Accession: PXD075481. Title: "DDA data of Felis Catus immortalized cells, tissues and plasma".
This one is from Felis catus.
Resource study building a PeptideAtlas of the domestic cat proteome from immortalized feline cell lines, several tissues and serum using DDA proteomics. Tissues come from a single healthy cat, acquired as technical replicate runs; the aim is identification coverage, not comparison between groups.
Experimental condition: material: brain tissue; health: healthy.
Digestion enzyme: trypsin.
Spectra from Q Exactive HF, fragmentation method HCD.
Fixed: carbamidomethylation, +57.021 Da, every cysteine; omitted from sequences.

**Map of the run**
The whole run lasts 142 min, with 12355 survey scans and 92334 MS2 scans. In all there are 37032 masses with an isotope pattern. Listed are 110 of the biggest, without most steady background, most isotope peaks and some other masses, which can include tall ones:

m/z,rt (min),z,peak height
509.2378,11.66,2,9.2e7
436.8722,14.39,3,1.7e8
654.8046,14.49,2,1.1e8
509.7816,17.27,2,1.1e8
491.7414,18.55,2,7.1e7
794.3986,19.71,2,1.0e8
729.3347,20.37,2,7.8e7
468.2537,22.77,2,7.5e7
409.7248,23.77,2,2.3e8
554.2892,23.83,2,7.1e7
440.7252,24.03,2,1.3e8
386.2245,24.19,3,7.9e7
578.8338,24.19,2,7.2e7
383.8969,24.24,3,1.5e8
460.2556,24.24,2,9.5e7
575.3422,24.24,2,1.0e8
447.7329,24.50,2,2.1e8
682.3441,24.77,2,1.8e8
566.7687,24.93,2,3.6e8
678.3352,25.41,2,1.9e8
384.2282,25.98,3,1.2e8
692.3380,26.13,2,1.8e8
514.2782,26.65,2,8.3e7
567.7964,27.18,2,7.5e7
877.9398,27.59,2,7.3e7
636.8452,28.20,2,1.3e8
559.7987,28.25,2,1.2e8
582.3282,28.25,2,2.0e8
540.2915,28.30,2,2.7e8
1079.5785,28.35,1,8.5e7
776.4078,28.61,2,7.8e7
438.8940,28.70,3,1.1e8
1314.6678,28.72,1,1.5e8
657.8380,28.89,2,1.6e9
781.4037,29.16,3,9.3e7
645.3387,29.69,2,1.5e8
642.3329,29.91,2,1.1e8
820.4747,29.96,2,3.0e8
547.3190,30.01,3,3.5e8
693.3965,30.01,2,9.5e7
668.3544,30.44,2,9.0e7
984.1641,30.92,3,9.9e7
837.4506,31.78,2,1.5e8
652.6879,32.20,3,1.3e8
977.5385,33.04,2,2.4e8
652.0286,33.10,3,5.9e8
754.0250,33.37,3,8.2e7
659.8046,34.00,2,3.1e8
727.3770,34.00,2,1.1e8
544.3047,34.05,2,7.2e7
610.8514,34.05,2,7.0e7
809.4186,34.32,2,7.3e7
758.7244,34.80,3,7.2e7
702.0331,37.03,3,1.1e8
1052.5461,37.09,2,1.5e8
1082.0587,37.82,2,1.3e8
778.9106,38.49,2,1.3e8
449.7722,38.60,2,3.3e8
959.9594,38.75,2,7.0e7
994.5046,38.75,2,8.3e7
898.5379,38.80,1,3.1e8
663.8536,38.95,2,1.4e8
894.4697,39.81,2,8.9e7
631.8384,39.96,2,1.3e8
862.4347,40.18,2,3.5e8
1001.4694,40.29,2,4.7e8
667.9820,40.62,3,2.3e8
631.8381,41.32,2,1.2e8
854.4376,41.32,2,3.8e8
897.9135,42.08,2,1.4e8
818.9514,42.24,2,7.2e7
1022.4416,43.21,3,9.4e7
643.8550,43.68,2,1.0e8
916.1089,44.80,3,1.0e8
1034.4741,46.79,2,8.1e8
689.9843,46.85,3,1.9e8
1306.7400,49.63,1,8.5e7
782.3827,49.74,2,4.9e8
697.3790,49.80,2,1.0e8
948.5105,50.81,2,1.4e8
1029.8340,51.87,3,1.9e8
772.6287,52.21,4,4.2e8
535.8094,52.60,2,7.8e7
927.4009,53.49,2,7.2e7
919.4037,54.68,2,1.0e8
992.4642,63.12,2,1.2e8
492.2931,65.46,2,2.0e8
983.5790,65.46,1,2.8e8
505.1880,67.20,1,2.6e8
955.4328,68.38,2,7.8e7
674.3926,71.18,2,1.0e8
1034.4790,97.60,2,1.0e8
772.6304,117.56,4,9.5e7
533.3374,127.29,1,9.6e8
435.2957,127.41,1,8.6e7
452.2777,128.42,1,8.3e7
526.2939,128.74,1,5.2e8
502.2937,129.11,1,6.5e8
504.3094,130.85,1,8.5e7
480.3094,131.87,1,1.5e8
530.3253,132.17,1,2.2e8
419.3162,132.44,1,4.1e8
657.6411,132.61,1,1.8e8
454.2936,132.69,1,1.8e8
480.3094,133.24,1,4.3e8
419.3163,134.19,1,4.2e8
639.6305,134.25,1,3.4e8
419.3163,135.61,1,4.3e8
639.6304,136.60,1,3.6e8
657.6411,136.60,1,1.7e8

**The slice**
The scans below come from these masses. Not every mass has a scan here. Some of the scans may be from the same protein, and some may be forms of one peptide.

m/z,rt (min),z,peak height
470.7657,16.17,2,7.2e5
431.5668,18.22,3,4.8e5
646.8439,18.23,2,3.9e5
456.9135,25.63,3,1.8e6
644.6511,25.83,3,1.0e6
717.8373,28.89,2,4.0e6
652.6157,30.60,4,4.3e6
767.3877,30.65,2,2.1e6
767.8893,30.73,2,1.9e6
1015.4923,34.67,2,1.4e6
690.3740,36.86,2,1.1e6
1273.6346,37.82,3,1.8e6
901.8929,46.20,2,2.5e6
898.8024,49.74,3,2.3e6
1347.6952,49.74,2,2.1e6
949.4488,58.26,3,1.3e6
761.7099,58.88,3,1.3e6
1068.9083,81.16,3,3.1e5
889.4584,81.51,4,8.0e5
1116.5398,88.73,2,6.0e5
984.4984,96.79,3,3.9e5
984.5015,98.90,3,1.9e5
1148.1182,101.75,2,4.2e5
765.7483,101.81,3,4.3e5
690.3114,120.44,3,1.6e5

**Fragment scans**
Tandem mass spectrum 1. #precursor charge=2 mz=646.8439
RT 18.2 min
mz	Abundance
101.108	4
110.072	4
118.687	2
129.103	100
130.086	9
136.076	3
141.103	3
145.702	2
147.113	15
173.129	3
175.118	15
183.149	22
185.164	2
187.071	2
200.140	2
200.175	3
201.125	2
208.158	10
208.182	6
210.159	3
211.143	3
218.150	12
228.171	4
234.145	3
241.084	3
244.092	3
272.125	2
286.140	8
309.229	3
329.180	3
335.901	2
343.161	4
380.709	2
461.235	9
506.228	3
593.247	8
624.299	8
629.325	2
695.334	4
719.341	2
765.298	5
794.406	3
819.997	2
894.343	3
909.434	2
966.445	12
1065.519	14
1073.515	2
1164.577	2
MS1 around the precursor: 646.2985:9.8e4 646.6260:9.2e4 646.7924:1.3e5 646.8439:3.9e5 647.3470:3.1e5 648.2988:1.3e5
Labelled peaks: {"a1": 101.108, "y1-H2O": 129.103, "y1-NH3": 130.086, "immonium Y": 136.076, "y1": 147.113, "y2-H2O": 200.140, "a2": 200.175, "y2-NH3": 201.125, "b2-H2O": 210.159, "b2-NH3": 211.143, "y2": 218.150, "b2": 228.171, "int. VGD": 272.125, "int. DVA": 286.140, "b3-H2O": 309.229, "y3-H2O": 329.180, "int. GDVA": 343.161, "y4": 461.235, "y5": 624.299, "y6": 695.334, "y7": 794.406, "y8": 909.434, "y9": 966.445, "y10": 1065.519, "y11": 1164.577}
Best hit: KVVGDVAYNEAK (very strong, 99%)

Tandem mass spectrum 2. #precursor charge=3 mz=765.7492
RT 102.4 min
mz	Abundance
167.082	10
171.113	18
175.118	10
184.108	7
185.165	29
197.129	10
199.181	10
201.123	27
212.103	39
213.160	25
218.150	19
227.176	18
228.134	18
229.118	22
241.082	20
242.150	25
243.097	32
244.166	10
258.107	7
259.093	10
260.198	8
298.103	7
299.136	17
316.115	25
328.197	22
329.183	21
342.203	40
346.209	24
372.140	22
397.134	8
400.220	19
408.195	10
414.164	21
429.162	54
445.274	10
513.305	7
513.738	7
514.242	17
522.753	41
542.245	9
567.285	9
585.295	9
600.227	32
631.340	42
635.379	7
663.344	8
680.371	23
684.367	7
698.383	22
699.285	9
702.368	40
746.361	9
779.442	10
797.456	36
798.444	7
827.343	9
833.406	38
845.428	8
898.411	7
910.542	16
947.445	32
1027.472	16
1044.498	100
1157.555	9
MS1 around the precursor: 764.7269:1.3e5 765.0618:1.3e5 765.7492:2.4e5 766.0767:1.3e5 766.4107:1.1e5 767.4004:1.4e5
Labelled peaks: {"int. AV": 171.113, "int. PN-CO": 184.108, "a2": 185.165, "int. LL-CO": 199.181, "y2-NH3": 201.123, "int. PN": 212.103, "b2": 213.160, "y2": 218.150, "int. LL": 227.176, "int. VQ": 228.134, "int. LD": 229.118, "int. PNS": 299.136, "y3-H2O": 328.197, "y3-NH3": 329.183, "int. LLD": 342.203, "y3": 346.209, "y8-H2O²⁺": 408.195, "int. PNSD": 414.164, "y4": 445.274, "y10-NH3²⁺": 514.242, "y10²⁺": 522.753, "int. PNSDGE": 600.227, "y6": 631.340, "b8-H2O": 680.371, "b8": 698.383, "y7": 746.361, "b9-H2O": 779.442, "b9": 797.456, "y8": 833.406, "b10": 910.542, "y9": 947.445, "y10-NH3": 1027.472, "y10": 1044.498}
Best hit: LVGQGATAVLLDLPNSDGEVQAK (very strong, 99%)

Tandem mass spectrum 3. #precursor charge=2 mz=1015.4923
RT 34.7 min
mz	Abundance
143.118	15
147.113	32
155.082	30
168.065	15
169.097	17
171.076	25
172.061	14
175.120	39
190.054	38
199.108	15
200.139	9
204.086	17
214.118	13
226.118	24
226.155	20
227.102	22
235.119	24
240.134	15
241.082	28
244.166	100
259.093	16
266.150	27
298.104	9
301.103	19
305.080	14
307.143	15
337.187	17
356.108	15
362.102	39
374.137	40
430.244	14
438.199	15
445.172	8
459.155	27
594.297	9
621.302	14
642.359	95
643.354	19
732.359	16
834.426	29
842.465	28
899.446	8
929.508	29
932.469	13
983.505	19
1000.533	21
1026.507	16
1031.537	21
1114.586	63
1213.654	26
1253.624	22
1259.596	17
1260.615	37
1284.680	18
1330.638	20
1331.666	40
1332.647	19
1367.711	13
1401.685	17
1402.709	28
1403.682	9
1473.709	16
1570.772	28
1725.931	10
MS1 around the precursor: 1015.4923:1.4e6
Labelled peaks: {"y1": 175.120, "b2-H2O": 241.082, "b2": 259.093, "b3-NH3": 356.108, "int. PEM[Oxidation]": 374.137, "y5": 642.359, "y7": 842.465, "y8": 929.508, "y9-NH3": 983.505, "y9": 1000.533, "y10": 1114.586, "y11": 1213.654, "y12": 1284.680}
Best hit: EENPEM[Oxidation]AVNASSIPEQIR (very strong, 99%)

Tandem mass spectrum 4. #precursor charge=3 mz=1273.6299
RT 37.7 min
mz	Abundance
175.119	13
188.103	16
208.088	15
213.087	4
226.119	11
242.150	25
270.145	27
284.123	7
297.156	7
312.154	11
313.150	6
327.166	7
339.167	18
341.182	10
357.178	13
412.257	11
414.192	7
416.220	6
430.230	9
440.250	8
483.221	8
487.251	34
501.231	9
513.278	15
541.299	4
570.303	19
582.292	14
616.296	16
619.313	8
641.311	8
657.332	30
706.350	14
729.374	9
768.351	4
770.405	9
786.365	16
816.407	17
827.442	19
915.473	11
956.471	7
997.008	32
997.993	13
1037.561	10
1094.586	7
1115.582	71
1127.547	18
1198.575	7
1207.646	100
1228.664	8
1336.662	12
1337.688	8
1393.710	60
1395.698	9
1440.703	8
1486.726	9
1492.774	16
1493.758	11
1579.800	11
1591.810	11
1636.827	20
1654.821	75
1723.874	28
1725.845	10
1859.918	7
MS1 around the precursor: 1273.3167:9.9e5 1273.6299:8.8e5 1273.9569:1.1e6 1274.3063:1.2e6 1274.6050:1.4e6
Labelled peaks: {"y1": 175.119, "y7": 619.313, "y8": 706.350, "y12": 1115.582, "y13": 1228.664, "y19": 1859.918}
Best hit: SPSPSAVGHSYGQSPATANYGSQTEEIPQALSGATASGR (weak, 60%)

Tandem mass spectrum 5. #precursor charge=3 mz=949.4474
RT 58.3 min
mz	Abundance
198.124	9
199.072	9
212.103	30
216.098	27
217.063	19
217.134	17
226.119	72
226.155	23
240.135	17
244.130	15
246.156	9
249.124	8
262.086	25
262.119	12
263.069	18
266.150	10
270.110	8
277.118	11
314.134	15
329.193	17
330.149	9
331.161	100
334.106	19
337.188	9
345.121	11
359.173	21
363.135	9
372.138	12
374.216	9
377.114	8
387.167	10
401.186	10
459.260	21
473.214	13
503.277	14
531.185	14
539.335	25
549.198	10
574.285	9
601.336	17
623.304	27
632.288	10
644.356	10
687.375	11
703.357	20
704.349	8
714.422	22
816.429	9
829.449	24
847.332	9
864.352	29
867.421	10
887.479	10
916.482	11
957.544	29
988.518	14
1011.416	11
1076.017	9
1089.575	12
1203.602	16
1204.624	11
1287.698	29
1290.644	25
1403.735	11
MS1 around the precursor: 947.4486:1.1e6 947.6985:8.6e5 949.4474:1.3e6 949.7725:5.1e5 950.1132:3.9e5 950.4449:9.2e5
Labelled peaks: {"y2-H2O": 216.098, "b3-CH4SO": 270.110, "y3-NH3": 314.134, "y3": 331.161, "b3": 334.106, "int. M[Oxidation]NT-H2O": 345.121, "int. FPN": 359.173, "int. M[Oxidation]NT": 363.135, "int. DM[Oxidation]N": 377.114, "y4": 459.260, "int. PNFN": 473.214, "b5-H2O": 531.185, "b5": 549.198, "y5": 574.285, "int. PKFEV": 601.336, "y11²⁺": 644.356, "y6": 687.375, "int. PKFEVI": 714.422, "y18²⁺": 1076.017, "y11": 1287.698}
Best hit: ADM[Oxidation]NTFPNFNFEDPKFEVIDKPQS (strong, 90%)

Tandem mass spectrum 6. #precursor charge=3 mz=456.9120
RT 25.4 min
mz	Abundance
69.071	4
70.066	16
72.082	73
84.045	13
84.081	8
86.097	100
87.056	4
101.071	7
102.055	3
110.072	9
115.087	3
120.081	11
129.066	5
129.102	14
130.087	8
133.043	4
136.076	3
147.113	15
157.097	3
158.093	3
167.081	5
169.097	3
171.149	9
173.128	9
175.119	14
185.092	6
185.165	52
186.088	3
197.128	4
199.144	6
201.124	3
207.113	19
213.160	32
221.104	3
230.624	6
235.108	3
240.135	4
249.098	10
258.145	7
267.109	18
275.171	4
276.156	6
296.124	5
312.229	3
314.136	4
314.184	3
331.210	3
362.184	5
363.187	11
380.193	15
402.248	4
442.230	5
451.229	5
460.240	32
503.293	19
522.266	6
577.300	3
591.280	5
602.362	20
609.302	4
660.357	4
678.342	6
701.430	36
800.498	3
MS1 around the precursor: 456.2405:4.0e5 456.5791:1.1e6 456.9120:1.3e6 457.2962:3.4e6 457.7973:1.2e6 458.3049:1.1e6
Labelled peaks: {"immonium P": 70.066, "immonium V": 72.082, "immonium E-H2O": 84.045, "immonium K-NH3": 84.081, "immonium L/I": 86.097, "a1": 102.055, "immonium H": 110.072, "y1-H2O": 129.102, "y1-NH3": 130.087, "y1": 147.113, "int. PS-CO": 157.097, "int. PS-H2O": 167.081, "int. SI-CO": 173.128, "int. PS": 185.092, "int. SI": 201.124, "y4²⁺": 230.624, "b2-H2O": 249.098, "y2-H2O": 258.145, "b2": 267.109, "y2": 276.156, "int. PSE-H2O": 296.124, "int. PSE": 314.136, "b3-H2O": 362.184, "y3": 363.187, "b3": 380.193, "y4-H2O": 442.230, "b4": 451.229, "y4": 460.240, "b5": 522.266, "b6": 609.302, "y6": 660.357}
Best hit: EHIAASVSIPSEK isolated at M+1 (strong, 90%)

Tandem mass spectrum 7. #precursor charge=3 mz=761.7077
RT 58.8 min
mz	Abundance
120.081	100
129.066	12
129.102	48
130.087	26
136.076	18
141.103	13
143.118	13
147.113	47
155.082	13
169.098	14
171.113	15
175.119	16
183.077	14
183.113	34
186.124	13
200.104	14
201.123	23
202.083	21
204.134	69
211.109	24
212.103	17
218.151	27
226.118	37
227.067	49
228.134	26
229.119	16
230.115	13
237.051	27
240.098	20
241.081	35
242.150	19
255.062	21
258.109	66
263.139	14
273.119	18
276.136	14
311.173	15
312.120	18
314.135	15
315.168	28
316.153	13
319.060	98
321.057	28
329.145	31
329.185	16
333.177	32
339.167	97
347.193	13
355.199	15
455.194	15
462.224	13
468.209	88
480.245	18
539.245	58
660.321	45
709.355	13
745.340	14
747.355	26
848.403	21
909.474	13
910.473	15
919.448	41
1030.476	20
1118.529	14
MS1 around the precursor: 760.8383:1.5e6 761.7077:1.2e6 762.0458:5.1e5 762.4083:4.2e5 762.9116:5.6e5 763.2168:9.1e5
Labelled peaks: {"y1-H2O": 129.102, "y1-NH3": 130.087, "y1": 147.113, "a2": 183.113, "y2-NH3": 201.123, "b2": 211.109, "y2": 218.151, "int. IAG": 242.150, "int. SNA": 273.119, "a3": 311.173, "int. PTD": 314.135, "int. ISN": 315.168, "int. QEA": 329.145, "y3-H2O": 329.185, "b3": 339.167, "y3": 347.193, "y4": 462.224, "b4": 468.209, "b5": 539.245, "y6": 660.321, "y7": 747.355, "y8": 848.403, "y9": 919.448, "y10-NH3": 1030.476, "y11": 1118.529}
Best hit: [Gln->pyro-Glu]-QVQEAIAGISNAAQATSPTDEAK (very strong, 99%)

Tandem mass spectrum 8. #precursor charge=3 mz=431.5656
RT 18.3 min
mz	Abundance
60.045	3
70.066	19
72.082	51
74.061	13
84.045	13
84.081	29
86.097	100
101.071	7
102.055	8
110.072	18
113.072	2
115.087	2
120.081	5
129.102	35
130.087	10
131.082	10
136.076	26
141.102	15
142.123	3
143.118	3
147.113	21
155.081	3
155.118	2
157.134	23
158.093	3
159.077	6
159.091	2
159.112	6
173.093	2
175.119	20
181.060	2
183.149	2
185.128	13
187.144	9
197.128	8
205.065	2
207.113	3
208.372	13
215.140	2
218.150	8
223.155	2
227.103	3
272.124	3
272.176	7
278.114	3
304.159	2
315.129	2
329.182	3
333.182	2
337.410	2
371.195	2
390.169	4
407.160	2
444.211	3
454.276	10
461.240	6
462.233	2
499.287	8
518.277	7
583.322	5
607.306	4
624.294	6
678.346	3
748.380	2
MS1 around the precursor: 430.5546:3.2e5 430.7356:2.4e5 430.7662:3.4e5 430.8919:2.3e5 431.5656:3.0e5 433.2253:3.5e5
The same neutral mass as scan 1, at another charge and at about the same time. Recurring here: that scan's y1, y2, y4 and y5.
Labelled peaks: {"immonium V": 72.082, "y1²⁺": 74.061, "immonium E-H2O": 84.045, "immonium K-NH3": 84.081, "immonium E": 102.055, "y1-H2O": 129.102, "y1-NH3": 130.087, "immonium Y": 136.076, "y1": 147.113, "b3-H2O²⁺": 155.118, "y2": 218.150, "int. VGD": 272.124, "int. NEA": 315.129, "y3-H2O": 329.182, "int. VVGD": 371.195, "y4-NH3": 444.211, "y4": 461.240, "b5": 499.287, "y5": 624.294}
Best hit: KVVGDVAYNEAK (strong, 90%)

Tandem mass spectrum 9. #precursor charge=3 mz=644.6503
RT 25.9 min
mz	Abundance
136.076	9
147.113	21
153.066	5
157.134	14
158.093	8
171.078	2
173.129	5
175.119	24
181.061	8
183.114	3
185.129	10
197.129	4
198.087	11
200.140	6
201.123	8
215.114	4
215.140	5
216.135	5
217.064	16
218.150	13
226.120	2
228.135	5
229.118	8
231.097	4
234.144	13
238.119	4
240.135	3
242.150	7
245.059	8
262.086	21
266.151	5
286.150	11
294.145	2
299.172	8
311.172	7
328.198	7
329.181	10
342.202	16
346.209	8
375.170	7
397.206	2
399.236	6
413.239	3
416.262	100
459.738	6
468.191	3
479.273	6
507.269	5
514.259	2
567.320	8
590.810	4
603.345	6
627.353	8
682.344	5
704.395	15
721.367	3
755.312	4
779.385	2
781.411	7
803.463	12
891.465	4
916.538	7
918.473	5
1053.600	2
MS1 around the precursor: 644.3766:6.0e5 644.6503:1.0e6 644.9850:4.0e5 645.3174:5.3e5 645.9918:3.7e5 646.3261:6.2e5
Labelled peaks: {"y1": 147.113, "b2-CH4SO": 198.087, "y2-H2O": 200.140, "y2-NH3": 201.123, "y2": 218.150, "b2-NH3": 245.059, "b2": 262.086, "b3-CH4SO": 311.172, "y3-H2O": 328.198, "y3-NH3": 329.181, "y3": 346.209, "b3": 375.170, "y6": 603.345, "y7": 704.395, "y14²⁺": 779.385, "y8": 803.463, "y9": 916.538, "y10": 1053.600}
Best hit: M[Oxidation]NINM[Oxidation]NEHLVTGSIQAK (very strong, 99%)

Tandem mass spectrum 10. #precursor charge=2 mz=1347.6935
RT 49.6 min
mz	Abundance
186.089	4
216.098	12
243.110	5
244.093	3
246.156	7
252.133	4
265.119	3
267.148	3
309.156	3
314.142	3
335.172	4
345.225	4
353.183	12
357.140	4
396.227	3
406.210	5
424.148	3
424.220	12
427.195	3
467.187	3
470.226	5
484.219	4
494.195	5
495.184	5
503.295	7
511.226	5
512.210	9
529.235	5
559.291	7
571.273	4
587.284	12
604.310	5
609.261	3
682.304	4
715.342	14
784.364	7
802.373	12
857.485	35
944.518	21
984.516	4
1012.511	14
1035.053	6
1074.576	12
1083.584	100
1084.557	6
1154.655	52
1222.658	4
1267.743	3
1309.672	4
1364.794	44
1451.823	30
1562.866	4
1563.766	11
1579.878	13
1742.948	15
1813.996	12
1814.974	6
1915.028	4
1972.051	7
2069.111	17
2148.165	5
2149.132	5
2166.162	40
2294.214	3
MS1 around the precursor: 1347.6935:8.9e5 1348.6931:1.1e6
Labelled peaks: {"int. NA": 186.089, "b2": 216.098, "int. NAG": 243.110, "y2": 246.156, "int. PPG": 252.133, "y3": 345.225, "int. PPGT": 353.183, "int. PPGTA": 424.220, "y5": 503.295, "b6-H2O": 511.226, "b6-NH3": 512.210, "b6": 529.235, "int. PPGTAY": 587.284, "b7-NH3": 609.261, "y9": 857.485, "y10": 944.518, "y21²⁺": 1035.053, "y22-H2O²⁺": 1074.576, "y22²⁺": 1083.584, "y12": 1154.655, "y13": 1267.743, "y14": 1364.794, "y15": 1451.823, "y16-NH3": 1562.866, "y16": 1579.878, "y17": 1742.948, "y18": 1813.996, "y19": 1915.028, "y20": 1972.051, "y21": 2069.111, "y22-H2O": 2148.165, "y22-NH3": 2149.132, "y22": 2166.162, "y24": 2294.214}
Best hit: NTNAGAPPGTAYQSPLPLSPGSLSAVAR (very strong, 99%)

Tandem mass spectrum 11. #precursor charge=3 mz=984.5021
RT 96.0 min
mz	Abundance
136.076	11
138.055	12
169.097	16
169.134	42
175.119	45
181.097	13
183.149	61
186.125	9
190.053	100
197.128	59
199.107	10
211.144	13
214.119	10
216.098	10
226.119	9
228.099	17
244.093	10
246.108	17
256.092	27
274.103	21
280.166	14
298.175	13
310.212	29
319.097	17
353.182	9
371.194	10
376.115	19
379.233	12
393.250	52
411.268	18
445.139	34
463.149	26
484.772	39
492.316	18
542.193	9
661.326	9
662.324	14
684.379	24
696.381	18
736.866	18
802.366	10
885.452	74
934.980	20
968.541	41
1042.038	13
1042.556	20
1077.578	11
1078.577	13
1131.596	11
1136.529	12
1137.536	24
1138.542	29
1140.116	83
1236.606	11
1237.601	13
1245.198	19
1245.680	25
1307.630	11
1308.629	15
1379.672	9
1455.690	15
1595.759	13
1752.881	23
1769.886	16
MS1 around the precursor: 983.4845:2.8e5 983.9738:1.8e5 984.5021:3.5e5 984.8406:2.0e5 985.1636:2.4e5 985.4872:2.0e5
Labelled peaks: {"immonium Y": 136.076, "int. PA": 169.097, "int. PV-CO": 169.134, "y1": 175.119, "int. PT-H2O": 181.097, "int. PI-CO": 183.149, "b1": 190.053, "int. PV": 197.128, "int. PT": 199.107, "int. PI": 211.144, "int. DQ-CO": 216.098, "int. PAG": 226.119, "int. DQ": 244.093, "int. EGS-H2O": 256.092, "int. EGS": 274.103, "int. SPI-H2O": 280.166, "int. SPI": 298.175, "int. IPV": 310.212, "b2": 319.097, "b3": 376.115, "b4-H2O": 445.139, "b4": 463.149, "y10²⁺": 484.772, "b5-H2O": 542.193, "y8": 684.379, "y14²⁺": 736.866, "y17²⁺": 885.452, "y18²⁺": 934.980, "y10": 968.541, "y20²⁺": 1042.038, "y22-NH3²⁺": 1131.596, "y22²⁺": 1140.116, "y24²⁺": 1245.198, "y14-NH3": 1455.690, "y17-NH3": 1752.881, "y17": 1769.886}
Best hit: [Acetyl]-M[Oxidation]EGSPIPVLTVPTVPYEDQRPAGGGGLR (strong, 90%)

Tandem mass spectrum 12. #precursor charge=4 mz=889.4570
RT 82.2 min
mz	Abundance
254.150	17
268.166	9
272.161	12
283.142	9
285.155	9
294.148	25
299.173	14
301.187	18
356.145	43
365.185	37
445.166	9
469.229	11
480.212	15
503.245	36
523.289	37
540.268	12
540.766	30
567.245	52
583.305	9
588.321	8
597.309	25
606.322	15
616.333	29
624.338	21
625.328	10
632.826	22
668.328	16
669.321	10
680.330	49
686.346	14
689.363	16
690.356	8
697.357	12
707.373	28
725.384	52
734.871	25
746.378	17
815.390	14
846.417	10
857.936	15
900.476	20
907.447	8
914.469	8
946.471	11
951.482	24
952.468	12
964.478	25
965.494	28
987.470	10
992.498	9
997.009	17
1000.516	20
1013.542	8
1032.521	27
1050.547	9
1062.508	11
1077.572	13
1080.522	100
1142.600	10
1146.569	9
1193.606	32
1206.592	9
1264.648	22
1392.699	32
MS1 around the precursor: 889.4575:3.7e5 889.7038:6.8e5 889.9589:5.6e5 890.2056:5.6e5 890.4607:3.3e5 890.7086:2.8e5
Labelled peaks: {"int. VAT-H2O": 254.150, "int. VAT": 272.161, "int. IGN": 285.155, "y2": 294.148, "a3": 299.173, "y3-CH4SO": 301.187, "int. PEE": 356.145, "y3": 365.185, "int. PEEI": 469.229, "y4": 480.212, "y5-CH4SO": 503.245, "b5": 523.289, "int. PEEIA": 540.268, "b10²⁺": 540.766, "y5": 567.245, "b11²⁺": 597.309, "b6-H2O": 606.322, "y6-CH4SO": 616.333, "b6": 624.338, "b12²⁺": 632.826, "int. PEEIAQ": 668.328, "y6": 680.330, "b7-H2O": 707.373, "b7": 725.384, "y16²⁺": 846.417, "y9-CH4SO": 900.476, "y8": 907.447, "y18²⁺": 946.471, "b9": 951.482, "y9": 964.478, "y19²⁺": 997.009, "y20-CH4SO²⁺": 1000.516, "y20²⁺": 1032.521, "b10-H2O": 1062.508, "y10": 1077.572, "b10": 1080.522, "y11-CH4SO": 1142.600, "b11": 1193.606, "y11": 1206.592, "b12": 1264.648, "b13": 1392.699}
Best hit: [Gln->pyro-Glu]-QSKPVTTPEEIAQVATISANGDKEIGNIISDAM[Oxidation]K (very strong, 99%)

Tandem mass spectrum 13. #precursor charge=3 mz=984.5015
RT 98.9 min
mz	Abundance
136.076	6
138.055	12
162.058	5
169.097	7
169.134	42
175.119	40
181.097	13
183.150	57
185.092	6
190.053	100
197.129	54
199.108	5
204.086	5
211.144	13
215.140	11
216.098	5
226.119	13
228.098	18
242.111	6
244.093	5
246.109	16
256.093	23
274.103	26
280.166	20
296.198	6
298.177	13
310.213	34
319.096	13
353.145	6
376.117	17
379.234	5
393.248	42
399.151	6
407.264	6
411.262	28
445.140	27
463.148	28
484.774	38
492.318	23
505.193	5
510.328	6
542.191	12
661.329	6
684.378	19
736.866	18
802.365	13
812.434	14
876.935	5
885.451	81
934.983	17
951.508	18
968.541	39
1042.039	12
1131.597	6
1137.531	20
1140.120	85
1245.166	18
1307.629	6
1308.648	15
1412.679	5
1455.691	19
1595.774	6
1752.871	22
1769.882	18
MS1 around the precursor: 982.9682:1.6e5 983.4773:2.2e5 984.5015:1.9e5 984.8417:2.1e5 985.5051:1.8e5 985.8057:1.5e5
Same precursor as scan 11, but 3 min later. Recurring here: scan 11's y10, y10²⁺, y14²⁺, y17, y17²⁺, y18²⁺, y20²⁺ and y22²⁺.
Labelled peaks: {"immonium Y": 136.076, "a1": 162.058, "int. PA": 169.097, "int. PV-CO": 169.134, "y1": 175.119, "int. PT-H2O": 181.097, "int. PI-CO": 183.150, "int. SP": 185.092, "b1": 190.053, "int. PV": 197.129, "int. PT": 199.108, "int. PI": 211.144, "int. LT": 215.140, "int. DQ-CO": 216.098, "int. PAG": 226.119, "int. GSP": 242.111, "int. DQ": 244.093, "int. EGS-H2O": 256.093, "int. EGS": 274.103, "int. SPI-H2O": 280.166, "int. SPI": 298.177, "int. IPV": 310.213, "b2": 319.096, "b3": 376.117, "b4-CH4SO": 399.151, "int. PIPV": 407.264, "int. PVLT": 411.262, "b4-H2O": 445.140, "b4": 463.148, "y10²⁺": 484.774, "int. PYED": 505.193, "int. PVLTV": 510.328, "b5-H2O": 542.191, "y8": 684.378, "y14²⁺": 736.866, "y17-NH3²⁺": 876.935, "y17²⁺": 885.451, "y18²⁺": 934.983, "y10-NH3": 951.508, "y10": 968.541, "y20²⁺": 1042.039, "y22-NH3²⁺": 1131.597, "y22²⁺": 1140.120, "y14-NH3": 1455.691, "y17-NH3": 1752.871, "y17": 1769.882}
Best hit: [Acetyl]-M[Oxidation]EGSPIPVLTVPTVPYEDQRPAGGGGLR (strong, 90%)

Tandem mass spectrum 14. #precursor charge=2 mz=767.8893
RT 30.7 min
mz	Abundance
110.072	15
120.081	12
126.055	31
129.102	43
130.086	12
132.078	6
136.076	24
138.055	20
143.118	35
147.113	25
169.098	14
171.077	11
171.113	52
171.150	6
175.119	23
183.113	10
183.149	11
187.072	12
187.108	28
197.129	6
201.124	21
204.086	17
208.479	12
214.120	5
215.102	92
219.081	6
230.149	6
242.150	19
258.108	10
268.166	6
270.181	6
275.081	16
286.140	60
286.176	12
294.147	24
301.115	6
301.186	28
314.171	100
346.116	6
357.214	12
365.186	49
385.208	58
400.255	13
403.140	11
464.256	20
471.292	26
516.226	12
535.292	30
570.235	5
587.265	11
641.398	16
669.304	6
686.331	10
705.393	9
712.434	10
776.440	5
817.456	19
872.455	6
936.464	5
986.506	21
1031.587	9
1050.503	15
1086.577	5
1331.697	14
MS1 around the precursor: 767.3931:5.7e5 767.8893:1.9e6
Labelled peaks: {"y1-H2O": 129.102, "y1-NH3": 130.086, "y1": 147.113, "a2": 187.108, "b2": 215.102, "y2-CH4SO": 230.149, "int. AGI": 242.150, "int. VAV": 270.181, "int. DVA": 286.140, "a3": 286.176, "y2": 294.147, "y3-CH4SO": 301.186, "b3": 314.171, "int. NCA": 346.116, "a4": 357.214, "y3": 365.186, "b4": 385.208, "y4-CH4SO": 400.255, "int. NCAG": 403.140, "y4": 464.256, "y5-CH4SO": 471.292, "y5": 535.292, "y7-CH4SO": 641.398, "y7": 705.393, "y8-CH4SO": 712.434, "y8": 776.440, "y9": 936.464, "y10-CH4SO": 986.506, "y10": 1050.503}
Best hit: VDVAVNCAGIAVAM[Oxidation]K isolated at M+1 (very strong, 98%)

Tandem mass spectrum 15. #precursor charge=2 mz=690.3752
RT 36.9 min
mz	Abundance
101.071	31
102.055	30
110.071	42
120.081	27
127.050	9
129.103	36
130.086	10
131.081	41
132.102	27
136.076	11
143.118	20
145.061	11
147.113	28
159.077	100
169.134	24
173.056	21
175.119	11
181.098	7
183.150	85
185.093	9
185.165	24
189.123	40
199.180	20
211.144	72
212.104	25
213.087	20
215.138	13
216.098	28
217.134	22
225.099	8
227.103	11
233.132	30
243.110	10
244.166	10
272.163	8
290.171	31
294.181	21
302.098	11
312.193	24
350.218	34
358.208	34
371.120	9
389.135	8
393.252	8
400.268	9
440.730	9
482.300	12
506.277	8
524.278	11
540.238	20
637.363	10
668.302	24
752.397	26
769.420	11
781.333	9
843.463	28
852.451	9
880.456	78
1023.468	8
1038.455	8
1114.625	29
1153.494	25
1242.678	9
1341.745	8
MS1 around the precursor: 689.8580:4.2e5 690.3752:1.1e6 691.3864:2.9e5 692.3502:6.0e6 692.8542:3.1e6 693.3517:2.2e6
Labelled peaks: {"immonium Q": 101.071, "immonium H": 110.071, "y1": 132.102, "a2": 185.165, "y2": 189.123, "y3-H2O": 272.163, "y3": 290.171, "int. PLT-H2O": 294.181, "int. PLT": 312.193, "b3": 350.218, "b8²⁺": 440.730, "y5-H2O": 482.300, "b5-H2O": 506.277, "b5": 524.278, "b6": 637.363, "b7": 752.397, "a8": 852.451, "b8": 880.456}
Best hit: IVHSSLDQPLTGL (very strong, 99%)

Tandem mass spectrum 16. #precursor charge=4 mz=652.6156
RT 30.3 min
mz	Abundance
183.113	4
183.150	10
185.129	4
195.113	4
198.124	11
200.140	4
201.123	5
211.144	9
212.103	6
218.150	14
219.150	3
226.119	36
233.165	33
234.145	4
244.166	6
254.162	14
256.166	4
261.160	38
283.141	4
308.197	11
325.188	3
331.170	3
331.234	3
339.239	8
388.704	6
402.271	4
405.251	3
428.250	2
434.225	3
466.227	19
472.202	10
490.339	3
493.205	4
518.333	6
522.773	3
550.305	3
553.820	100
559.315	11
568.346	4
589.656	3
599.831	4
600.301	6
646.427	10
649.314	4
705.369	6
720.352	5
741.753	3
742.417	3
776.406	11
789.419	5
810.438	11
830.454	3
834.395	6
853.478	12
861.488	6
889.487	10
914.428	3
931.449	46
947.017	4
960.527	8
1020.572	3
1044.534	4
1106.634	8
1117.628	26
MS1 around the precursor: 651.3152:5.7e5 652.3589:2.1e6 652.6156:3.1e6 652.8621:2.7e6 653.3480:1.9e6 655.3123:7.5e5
Labelled peaks: {"y2-H2O": 200.140, "y2-NH3": 201.123, "y2": 218.150, "int. PAG": 226.119, "int. ALA": 256.166, "int. PPL": 308.197, "y3": 331.234, "int. PIK": 339.239, "y4": 402.271, "int. PPLP": 405.251, "int. PSTAD": 472.202, "int. PPLPI": 518.333, "y11²⁺": 553.820, "int. PPLPIK": 646.427, "y22³⁺": 741.753, "y16²⁺": 789.419, "y9": 853.478, "y11": 1106.634}
Best hit: ASPQPPLPIKPSTADPRPPAGEALAK isolated at M+1 (strong, 90%)

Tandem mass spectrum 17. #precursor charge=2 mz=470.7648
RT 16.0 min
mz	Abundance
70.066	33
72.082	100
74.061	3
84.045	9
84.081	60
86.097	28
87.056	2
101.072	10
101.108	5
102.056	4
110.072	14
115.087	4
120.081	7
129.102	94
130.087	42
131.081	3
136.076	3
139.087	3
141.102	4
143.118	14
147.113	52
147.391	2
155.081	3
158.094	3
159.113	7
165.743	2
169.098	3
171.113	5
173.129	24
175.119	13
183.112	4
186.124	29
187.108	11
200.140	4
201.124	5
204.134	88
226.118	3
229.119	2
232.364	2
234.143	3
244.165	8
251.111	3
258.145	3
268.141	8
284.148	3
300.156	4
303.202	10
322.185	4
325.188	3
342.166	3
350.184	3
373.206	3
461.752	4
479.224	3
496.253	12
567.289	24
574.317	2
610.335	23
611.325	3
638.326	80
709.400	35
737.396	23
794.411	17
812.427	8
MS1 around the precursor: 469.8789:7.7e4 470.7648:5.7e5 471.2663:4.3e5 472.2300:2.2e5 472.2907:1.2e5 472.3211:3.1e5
Labelled peaks: {"immonium V": 72.082, "a1": 84.045, "immonium K-NH3": 84.081, "immonium Q": 101.072, "immonium K": 101.108, "immonium E": 102.056, "y1-H2O": 129.102, "y1-NH3": 130.087, "int. AV-CO": 143.118, "y1": 147.113, "int. AV": 171.113, "y2-H2O": 186.124, "y2-NH3": 187.108, "int. VE-CO": 201.124, "y2": 204.134, "int. VE": 229.119, "b2-NH3": 251.111, "b2": 268.141, "b5²⁺": 284.148, "int. VEA": 300.156, "y3": 303.202, "b3-NH3": 350.184, "b4-NH3": 479.224, "b4": 496.253, "b5": 567.289, "y6": 574.317, "a6": 610.335, "b6": 638.326, "a7": 709.400, "b7": 737.396, "b8": 794.411}
Best hit: [Gln->pyro-Glu]-QRVEAAVGK (very strong, 99%)

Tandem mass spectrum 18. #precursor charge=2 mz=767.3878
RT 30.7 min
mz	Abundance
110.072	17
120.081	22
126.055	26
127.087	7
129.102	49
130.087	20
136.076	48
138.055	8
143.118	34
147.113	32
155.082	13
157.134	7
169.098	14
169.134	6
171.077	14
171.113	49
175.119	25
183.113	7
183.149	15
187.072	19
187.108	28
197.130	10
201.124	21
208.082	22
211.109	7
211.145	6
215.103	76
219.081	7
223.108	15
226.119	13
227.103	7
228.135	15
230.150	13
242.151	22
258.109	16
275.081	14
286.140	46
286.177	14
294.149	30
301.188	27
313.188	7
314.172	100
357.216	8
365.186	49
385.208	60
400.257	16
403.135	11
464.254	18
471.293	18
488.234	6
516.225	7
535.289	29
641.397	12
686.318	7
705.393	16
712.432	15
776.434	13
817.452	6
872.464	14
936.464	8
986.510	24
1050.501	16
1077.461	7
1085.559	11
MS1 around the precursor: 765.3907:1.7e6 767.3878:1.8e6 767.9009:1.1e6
Labelled peaks: {"y1-H2O": 129.102, "y1-NH3": 130.087, "y1": 147.113, "a2": 187.108, "b2": 215.103, "y2-CH4SO": 230.150, "int. AGI": 242.151, "int. DVA": 286.140, "a3": 286.177, "y2": 294.149, "y3-CH4SO": 301.188, "int. AGIA": 313.188, "b3": 314.172, "a4": 357.216, "y3": 365.186, "b4": 385.208, "y4-CH4SO": 400.257, "y4": 464.254, "y5-CH4SO": 471.293, "y5": 535.289, "y7-CH4SO": 641.397, "y7": 705.393, "y8-CH4SO": 712.432, "y8": 776.434, "y9-CH4SO": 872.464, "y9": 936.464, "y10-CH4SO": 986.510, "y10": 1050.501}
Best hit: VDVAVNCAGIAVAM[Oxidation]K (very strong, 99%)

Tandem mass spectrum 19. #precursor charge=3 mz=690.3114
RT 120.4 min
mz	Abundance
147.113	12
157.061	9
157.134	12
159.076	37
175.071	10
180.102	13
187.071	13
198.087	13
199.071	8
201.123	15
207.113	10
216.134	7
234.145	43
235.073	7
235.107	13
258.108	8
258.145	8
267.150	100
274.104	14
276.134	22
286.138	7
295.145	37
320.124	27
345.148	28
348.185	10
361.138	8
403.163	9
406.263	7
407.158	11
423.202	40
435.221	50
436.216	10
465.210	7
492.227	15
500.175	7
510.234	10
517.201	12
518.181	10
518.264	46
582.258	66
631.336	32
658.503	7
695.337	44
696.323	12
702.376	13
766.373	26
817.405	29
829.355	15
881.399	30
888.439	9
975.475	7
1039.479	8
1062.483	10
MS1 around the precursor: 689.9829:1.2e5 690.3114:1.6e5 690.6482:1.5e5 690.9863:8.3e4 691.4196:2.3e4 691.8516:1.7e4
Labelled peaks: none
Best hit: not identified

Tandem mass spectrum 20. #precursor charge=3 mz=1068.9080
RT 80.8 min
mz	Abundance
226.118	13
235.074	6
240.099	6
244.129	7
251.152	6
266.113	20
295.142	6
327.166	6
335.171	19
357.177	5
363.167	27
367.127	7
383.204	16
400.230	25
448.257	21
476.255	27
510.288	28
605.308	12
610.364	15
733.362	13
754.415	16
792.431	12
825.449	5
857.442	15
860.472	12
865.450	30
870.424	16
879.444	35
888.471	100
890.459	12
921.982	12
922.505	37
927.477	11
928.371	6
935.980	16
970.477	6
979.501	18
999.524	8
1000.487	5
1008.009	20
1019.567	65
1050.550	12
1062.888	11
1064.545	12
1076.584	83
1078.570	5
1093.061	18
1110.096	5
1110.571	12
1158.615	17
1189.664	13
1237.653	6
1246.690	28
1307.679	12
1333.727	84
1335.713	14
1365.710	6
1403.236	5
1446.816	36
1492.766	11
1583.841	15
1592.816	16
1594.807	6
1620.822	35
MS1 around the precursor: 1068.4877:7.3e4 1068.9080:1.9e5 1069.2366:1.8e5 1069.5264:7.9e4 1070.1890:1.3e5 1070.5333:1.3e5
Labelled peaks: none
Best hit: unknown

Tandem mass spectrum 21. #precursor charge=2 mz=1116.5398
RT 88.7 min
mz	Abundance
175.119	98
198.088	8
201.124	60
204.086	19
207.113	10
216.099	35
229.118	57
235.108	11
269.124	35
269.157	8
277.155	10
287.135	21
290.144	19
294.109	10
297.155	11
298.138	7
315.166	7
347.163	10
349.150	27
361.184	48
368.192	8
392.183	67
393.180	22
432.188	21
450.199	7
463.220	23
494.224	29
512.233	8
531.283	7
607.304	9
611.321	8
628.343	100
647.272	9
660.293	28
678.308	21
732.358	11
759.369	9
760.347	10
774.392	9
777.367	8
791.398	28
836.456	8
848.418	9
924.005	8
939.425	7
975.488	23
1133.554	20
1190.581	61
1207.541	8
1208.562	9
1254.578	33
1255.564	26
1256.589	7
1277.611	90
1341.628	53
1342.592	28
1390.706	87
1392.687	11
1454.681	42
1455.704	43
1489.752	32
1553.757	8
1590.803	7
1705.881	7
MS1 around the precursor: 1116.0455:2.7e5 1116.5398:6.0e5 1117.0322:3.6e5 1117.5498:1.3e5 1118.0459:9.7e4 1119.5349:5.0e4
Labelled peaks: none
Best hit: not identified

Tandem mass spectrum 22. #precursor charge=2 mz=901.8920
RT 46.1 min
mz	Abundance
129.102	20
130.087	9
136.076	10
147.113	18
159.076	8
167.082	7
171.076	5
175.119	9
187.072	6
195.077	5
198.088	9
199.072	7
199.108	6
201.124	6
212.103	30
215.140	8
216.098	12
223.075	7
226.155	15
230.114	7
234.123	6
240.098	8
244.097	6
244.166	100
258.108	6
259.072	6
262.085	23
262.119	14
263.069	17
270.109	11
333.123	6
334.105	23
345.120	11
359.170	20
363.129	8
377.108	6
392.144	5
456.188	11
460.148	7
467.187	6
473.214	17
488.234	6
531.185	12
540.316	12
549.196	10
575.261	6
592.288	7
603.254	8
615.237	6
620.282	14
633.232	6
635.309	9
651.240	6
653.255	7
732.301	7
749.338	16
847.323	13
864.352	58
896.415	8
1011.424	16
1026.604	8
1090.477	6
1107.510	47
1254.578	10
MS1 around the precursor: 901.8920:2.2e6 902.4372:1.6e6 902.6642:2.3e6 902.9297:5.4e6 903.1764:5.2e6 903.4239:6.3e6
Labelled peaks: {"y1-H2O": 129.102, "y1-NH3": 130.087, "y1": 147.113, "a2": 159.076, "b2": 187.072, "y2-H2O": 226.155, "y2": 244.166, "b3-CH4SO": 270.109, "b3": 334.105, "int. FPN": 359.170, "int. FED": 392.144, "int. PNFN": 473.214, "y4": 488.234, "b5-H2O": 531.185, "b5": 549.196, "int. PNFNF": 620.282, "y5": 635.309, "y6": 749.338, "y7": 896.415, "y9-NH3": 1090.477, "y9": 1107.510, "y10": 1254.578}
Best hit: ADM[Oxidation]NTFPNFNFEDPK (very strong, 99%)

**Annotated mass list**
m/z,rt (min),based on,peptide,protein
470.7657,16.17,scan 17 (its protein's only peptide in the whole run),[Gln->pyro-Glu]-QRVEAAVGK,glutathione transferase (A0ABI7ZEY2) (rests on one peptide)
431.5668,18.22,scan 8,KVVGDVAYNEAK,MTHFD1
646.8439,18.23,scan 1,KVVGDVAYNEAK,MTHFD1
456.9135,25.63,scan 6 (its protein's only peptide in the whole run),EHIAASVSIPSEK isolated at M+1,BAG6 (rests on one peptide)
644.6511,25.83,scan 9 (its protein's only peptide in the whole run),M[Oxidation]NINM[Oxidation]NEHLVTGSIQAK,VCPKMT (rests on one peptide)
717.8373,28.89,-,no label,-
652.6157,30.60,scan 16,ASPQPPLPIKPSTADPRPPAGEALAK isolated at M+1,BSN
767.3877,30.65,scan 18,VDVAVNCAGIAVAM[Oxidation]K,HSD17B10
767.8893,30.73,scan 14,VDVAVNCAGIAVAM[Oxidation]K isolated at M+1,HSD17B10
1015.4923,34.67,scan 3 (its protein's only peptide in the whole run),EENPEM[Oxidation]AVNASSIPEQIR,STK39 (rests on one peptide)
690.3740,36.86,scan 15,IVHSSLDQPLTGL,AZGP1
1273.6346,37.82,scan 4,SPSPSAVGHSYGQSPATANYGSQTEEIPQALSGATASGR (uncertain),"BSN, if the peptide is right"
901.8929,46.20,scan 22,ADM[Oxidation]NTFPNFNFEDPK,ATP5PF
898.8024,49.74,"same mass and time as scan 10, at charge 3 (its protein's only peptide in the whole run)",NTNAGAPPGTAYQSPLPLSPGSLSAVAR,OGDH (rests on one peptide)
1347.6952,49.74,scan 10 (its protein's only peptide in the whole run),NTNAGAPPGTAYQSPLPLSPGSLSAVAR,OGDH (rests on one peptide)
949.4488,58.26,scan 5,ADM[Oxidation]NTFPNFNFEDPKFEVIDKPQS,ATP5PF
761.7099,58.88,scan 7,[Gln->pyro-Glu]-QVQEAIAGISNAAQATSPTDEAK,SUPT3H
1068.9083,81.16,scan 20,no label,-
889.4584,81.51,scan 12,[Gln->pyro-Glu]-QSKPVTTPEEIAQVATISANGDKEIGNIISDAM[Oxidation]K,"60 kDa heat shock protein, mitochondrial (A0ABI7YC12)"
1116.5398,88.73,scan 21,no label,-
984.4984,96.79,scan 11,[Acetyl]-M[Oxidation]EGSPIPVLTVPTVPYEDQRPAGGGGLR,PGM5
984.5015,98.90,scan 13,[Acetyl]-M[Oxidation]EGSPIPVLTVPTVPYEDQRPAGGGGLR,PGM5
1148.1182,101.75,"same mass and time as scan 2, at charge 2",LVGQGATAVLLDLPNSDGEVQAK,HSD17B10
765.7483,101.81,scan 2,LVGQGATAVLLDLPNSDGEVQAK,HSD17B10
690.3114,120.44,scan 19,no label,-

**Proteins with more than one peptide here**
- Scans 2, 14 and 18: 2 peptides of Ketoreductase domain-containing protein (HSD17B10, A0ABI7W894). These scans cover residues 30-52 and 85-99 of its 261 residues.
- Scans 5 and 22: 2 peptides of ATP synthase peripheral stalk subunit F6, mitochondrial (ATP5PF, A0ABI7YEX0). These scans cover residues 98-121 of its 121 residues.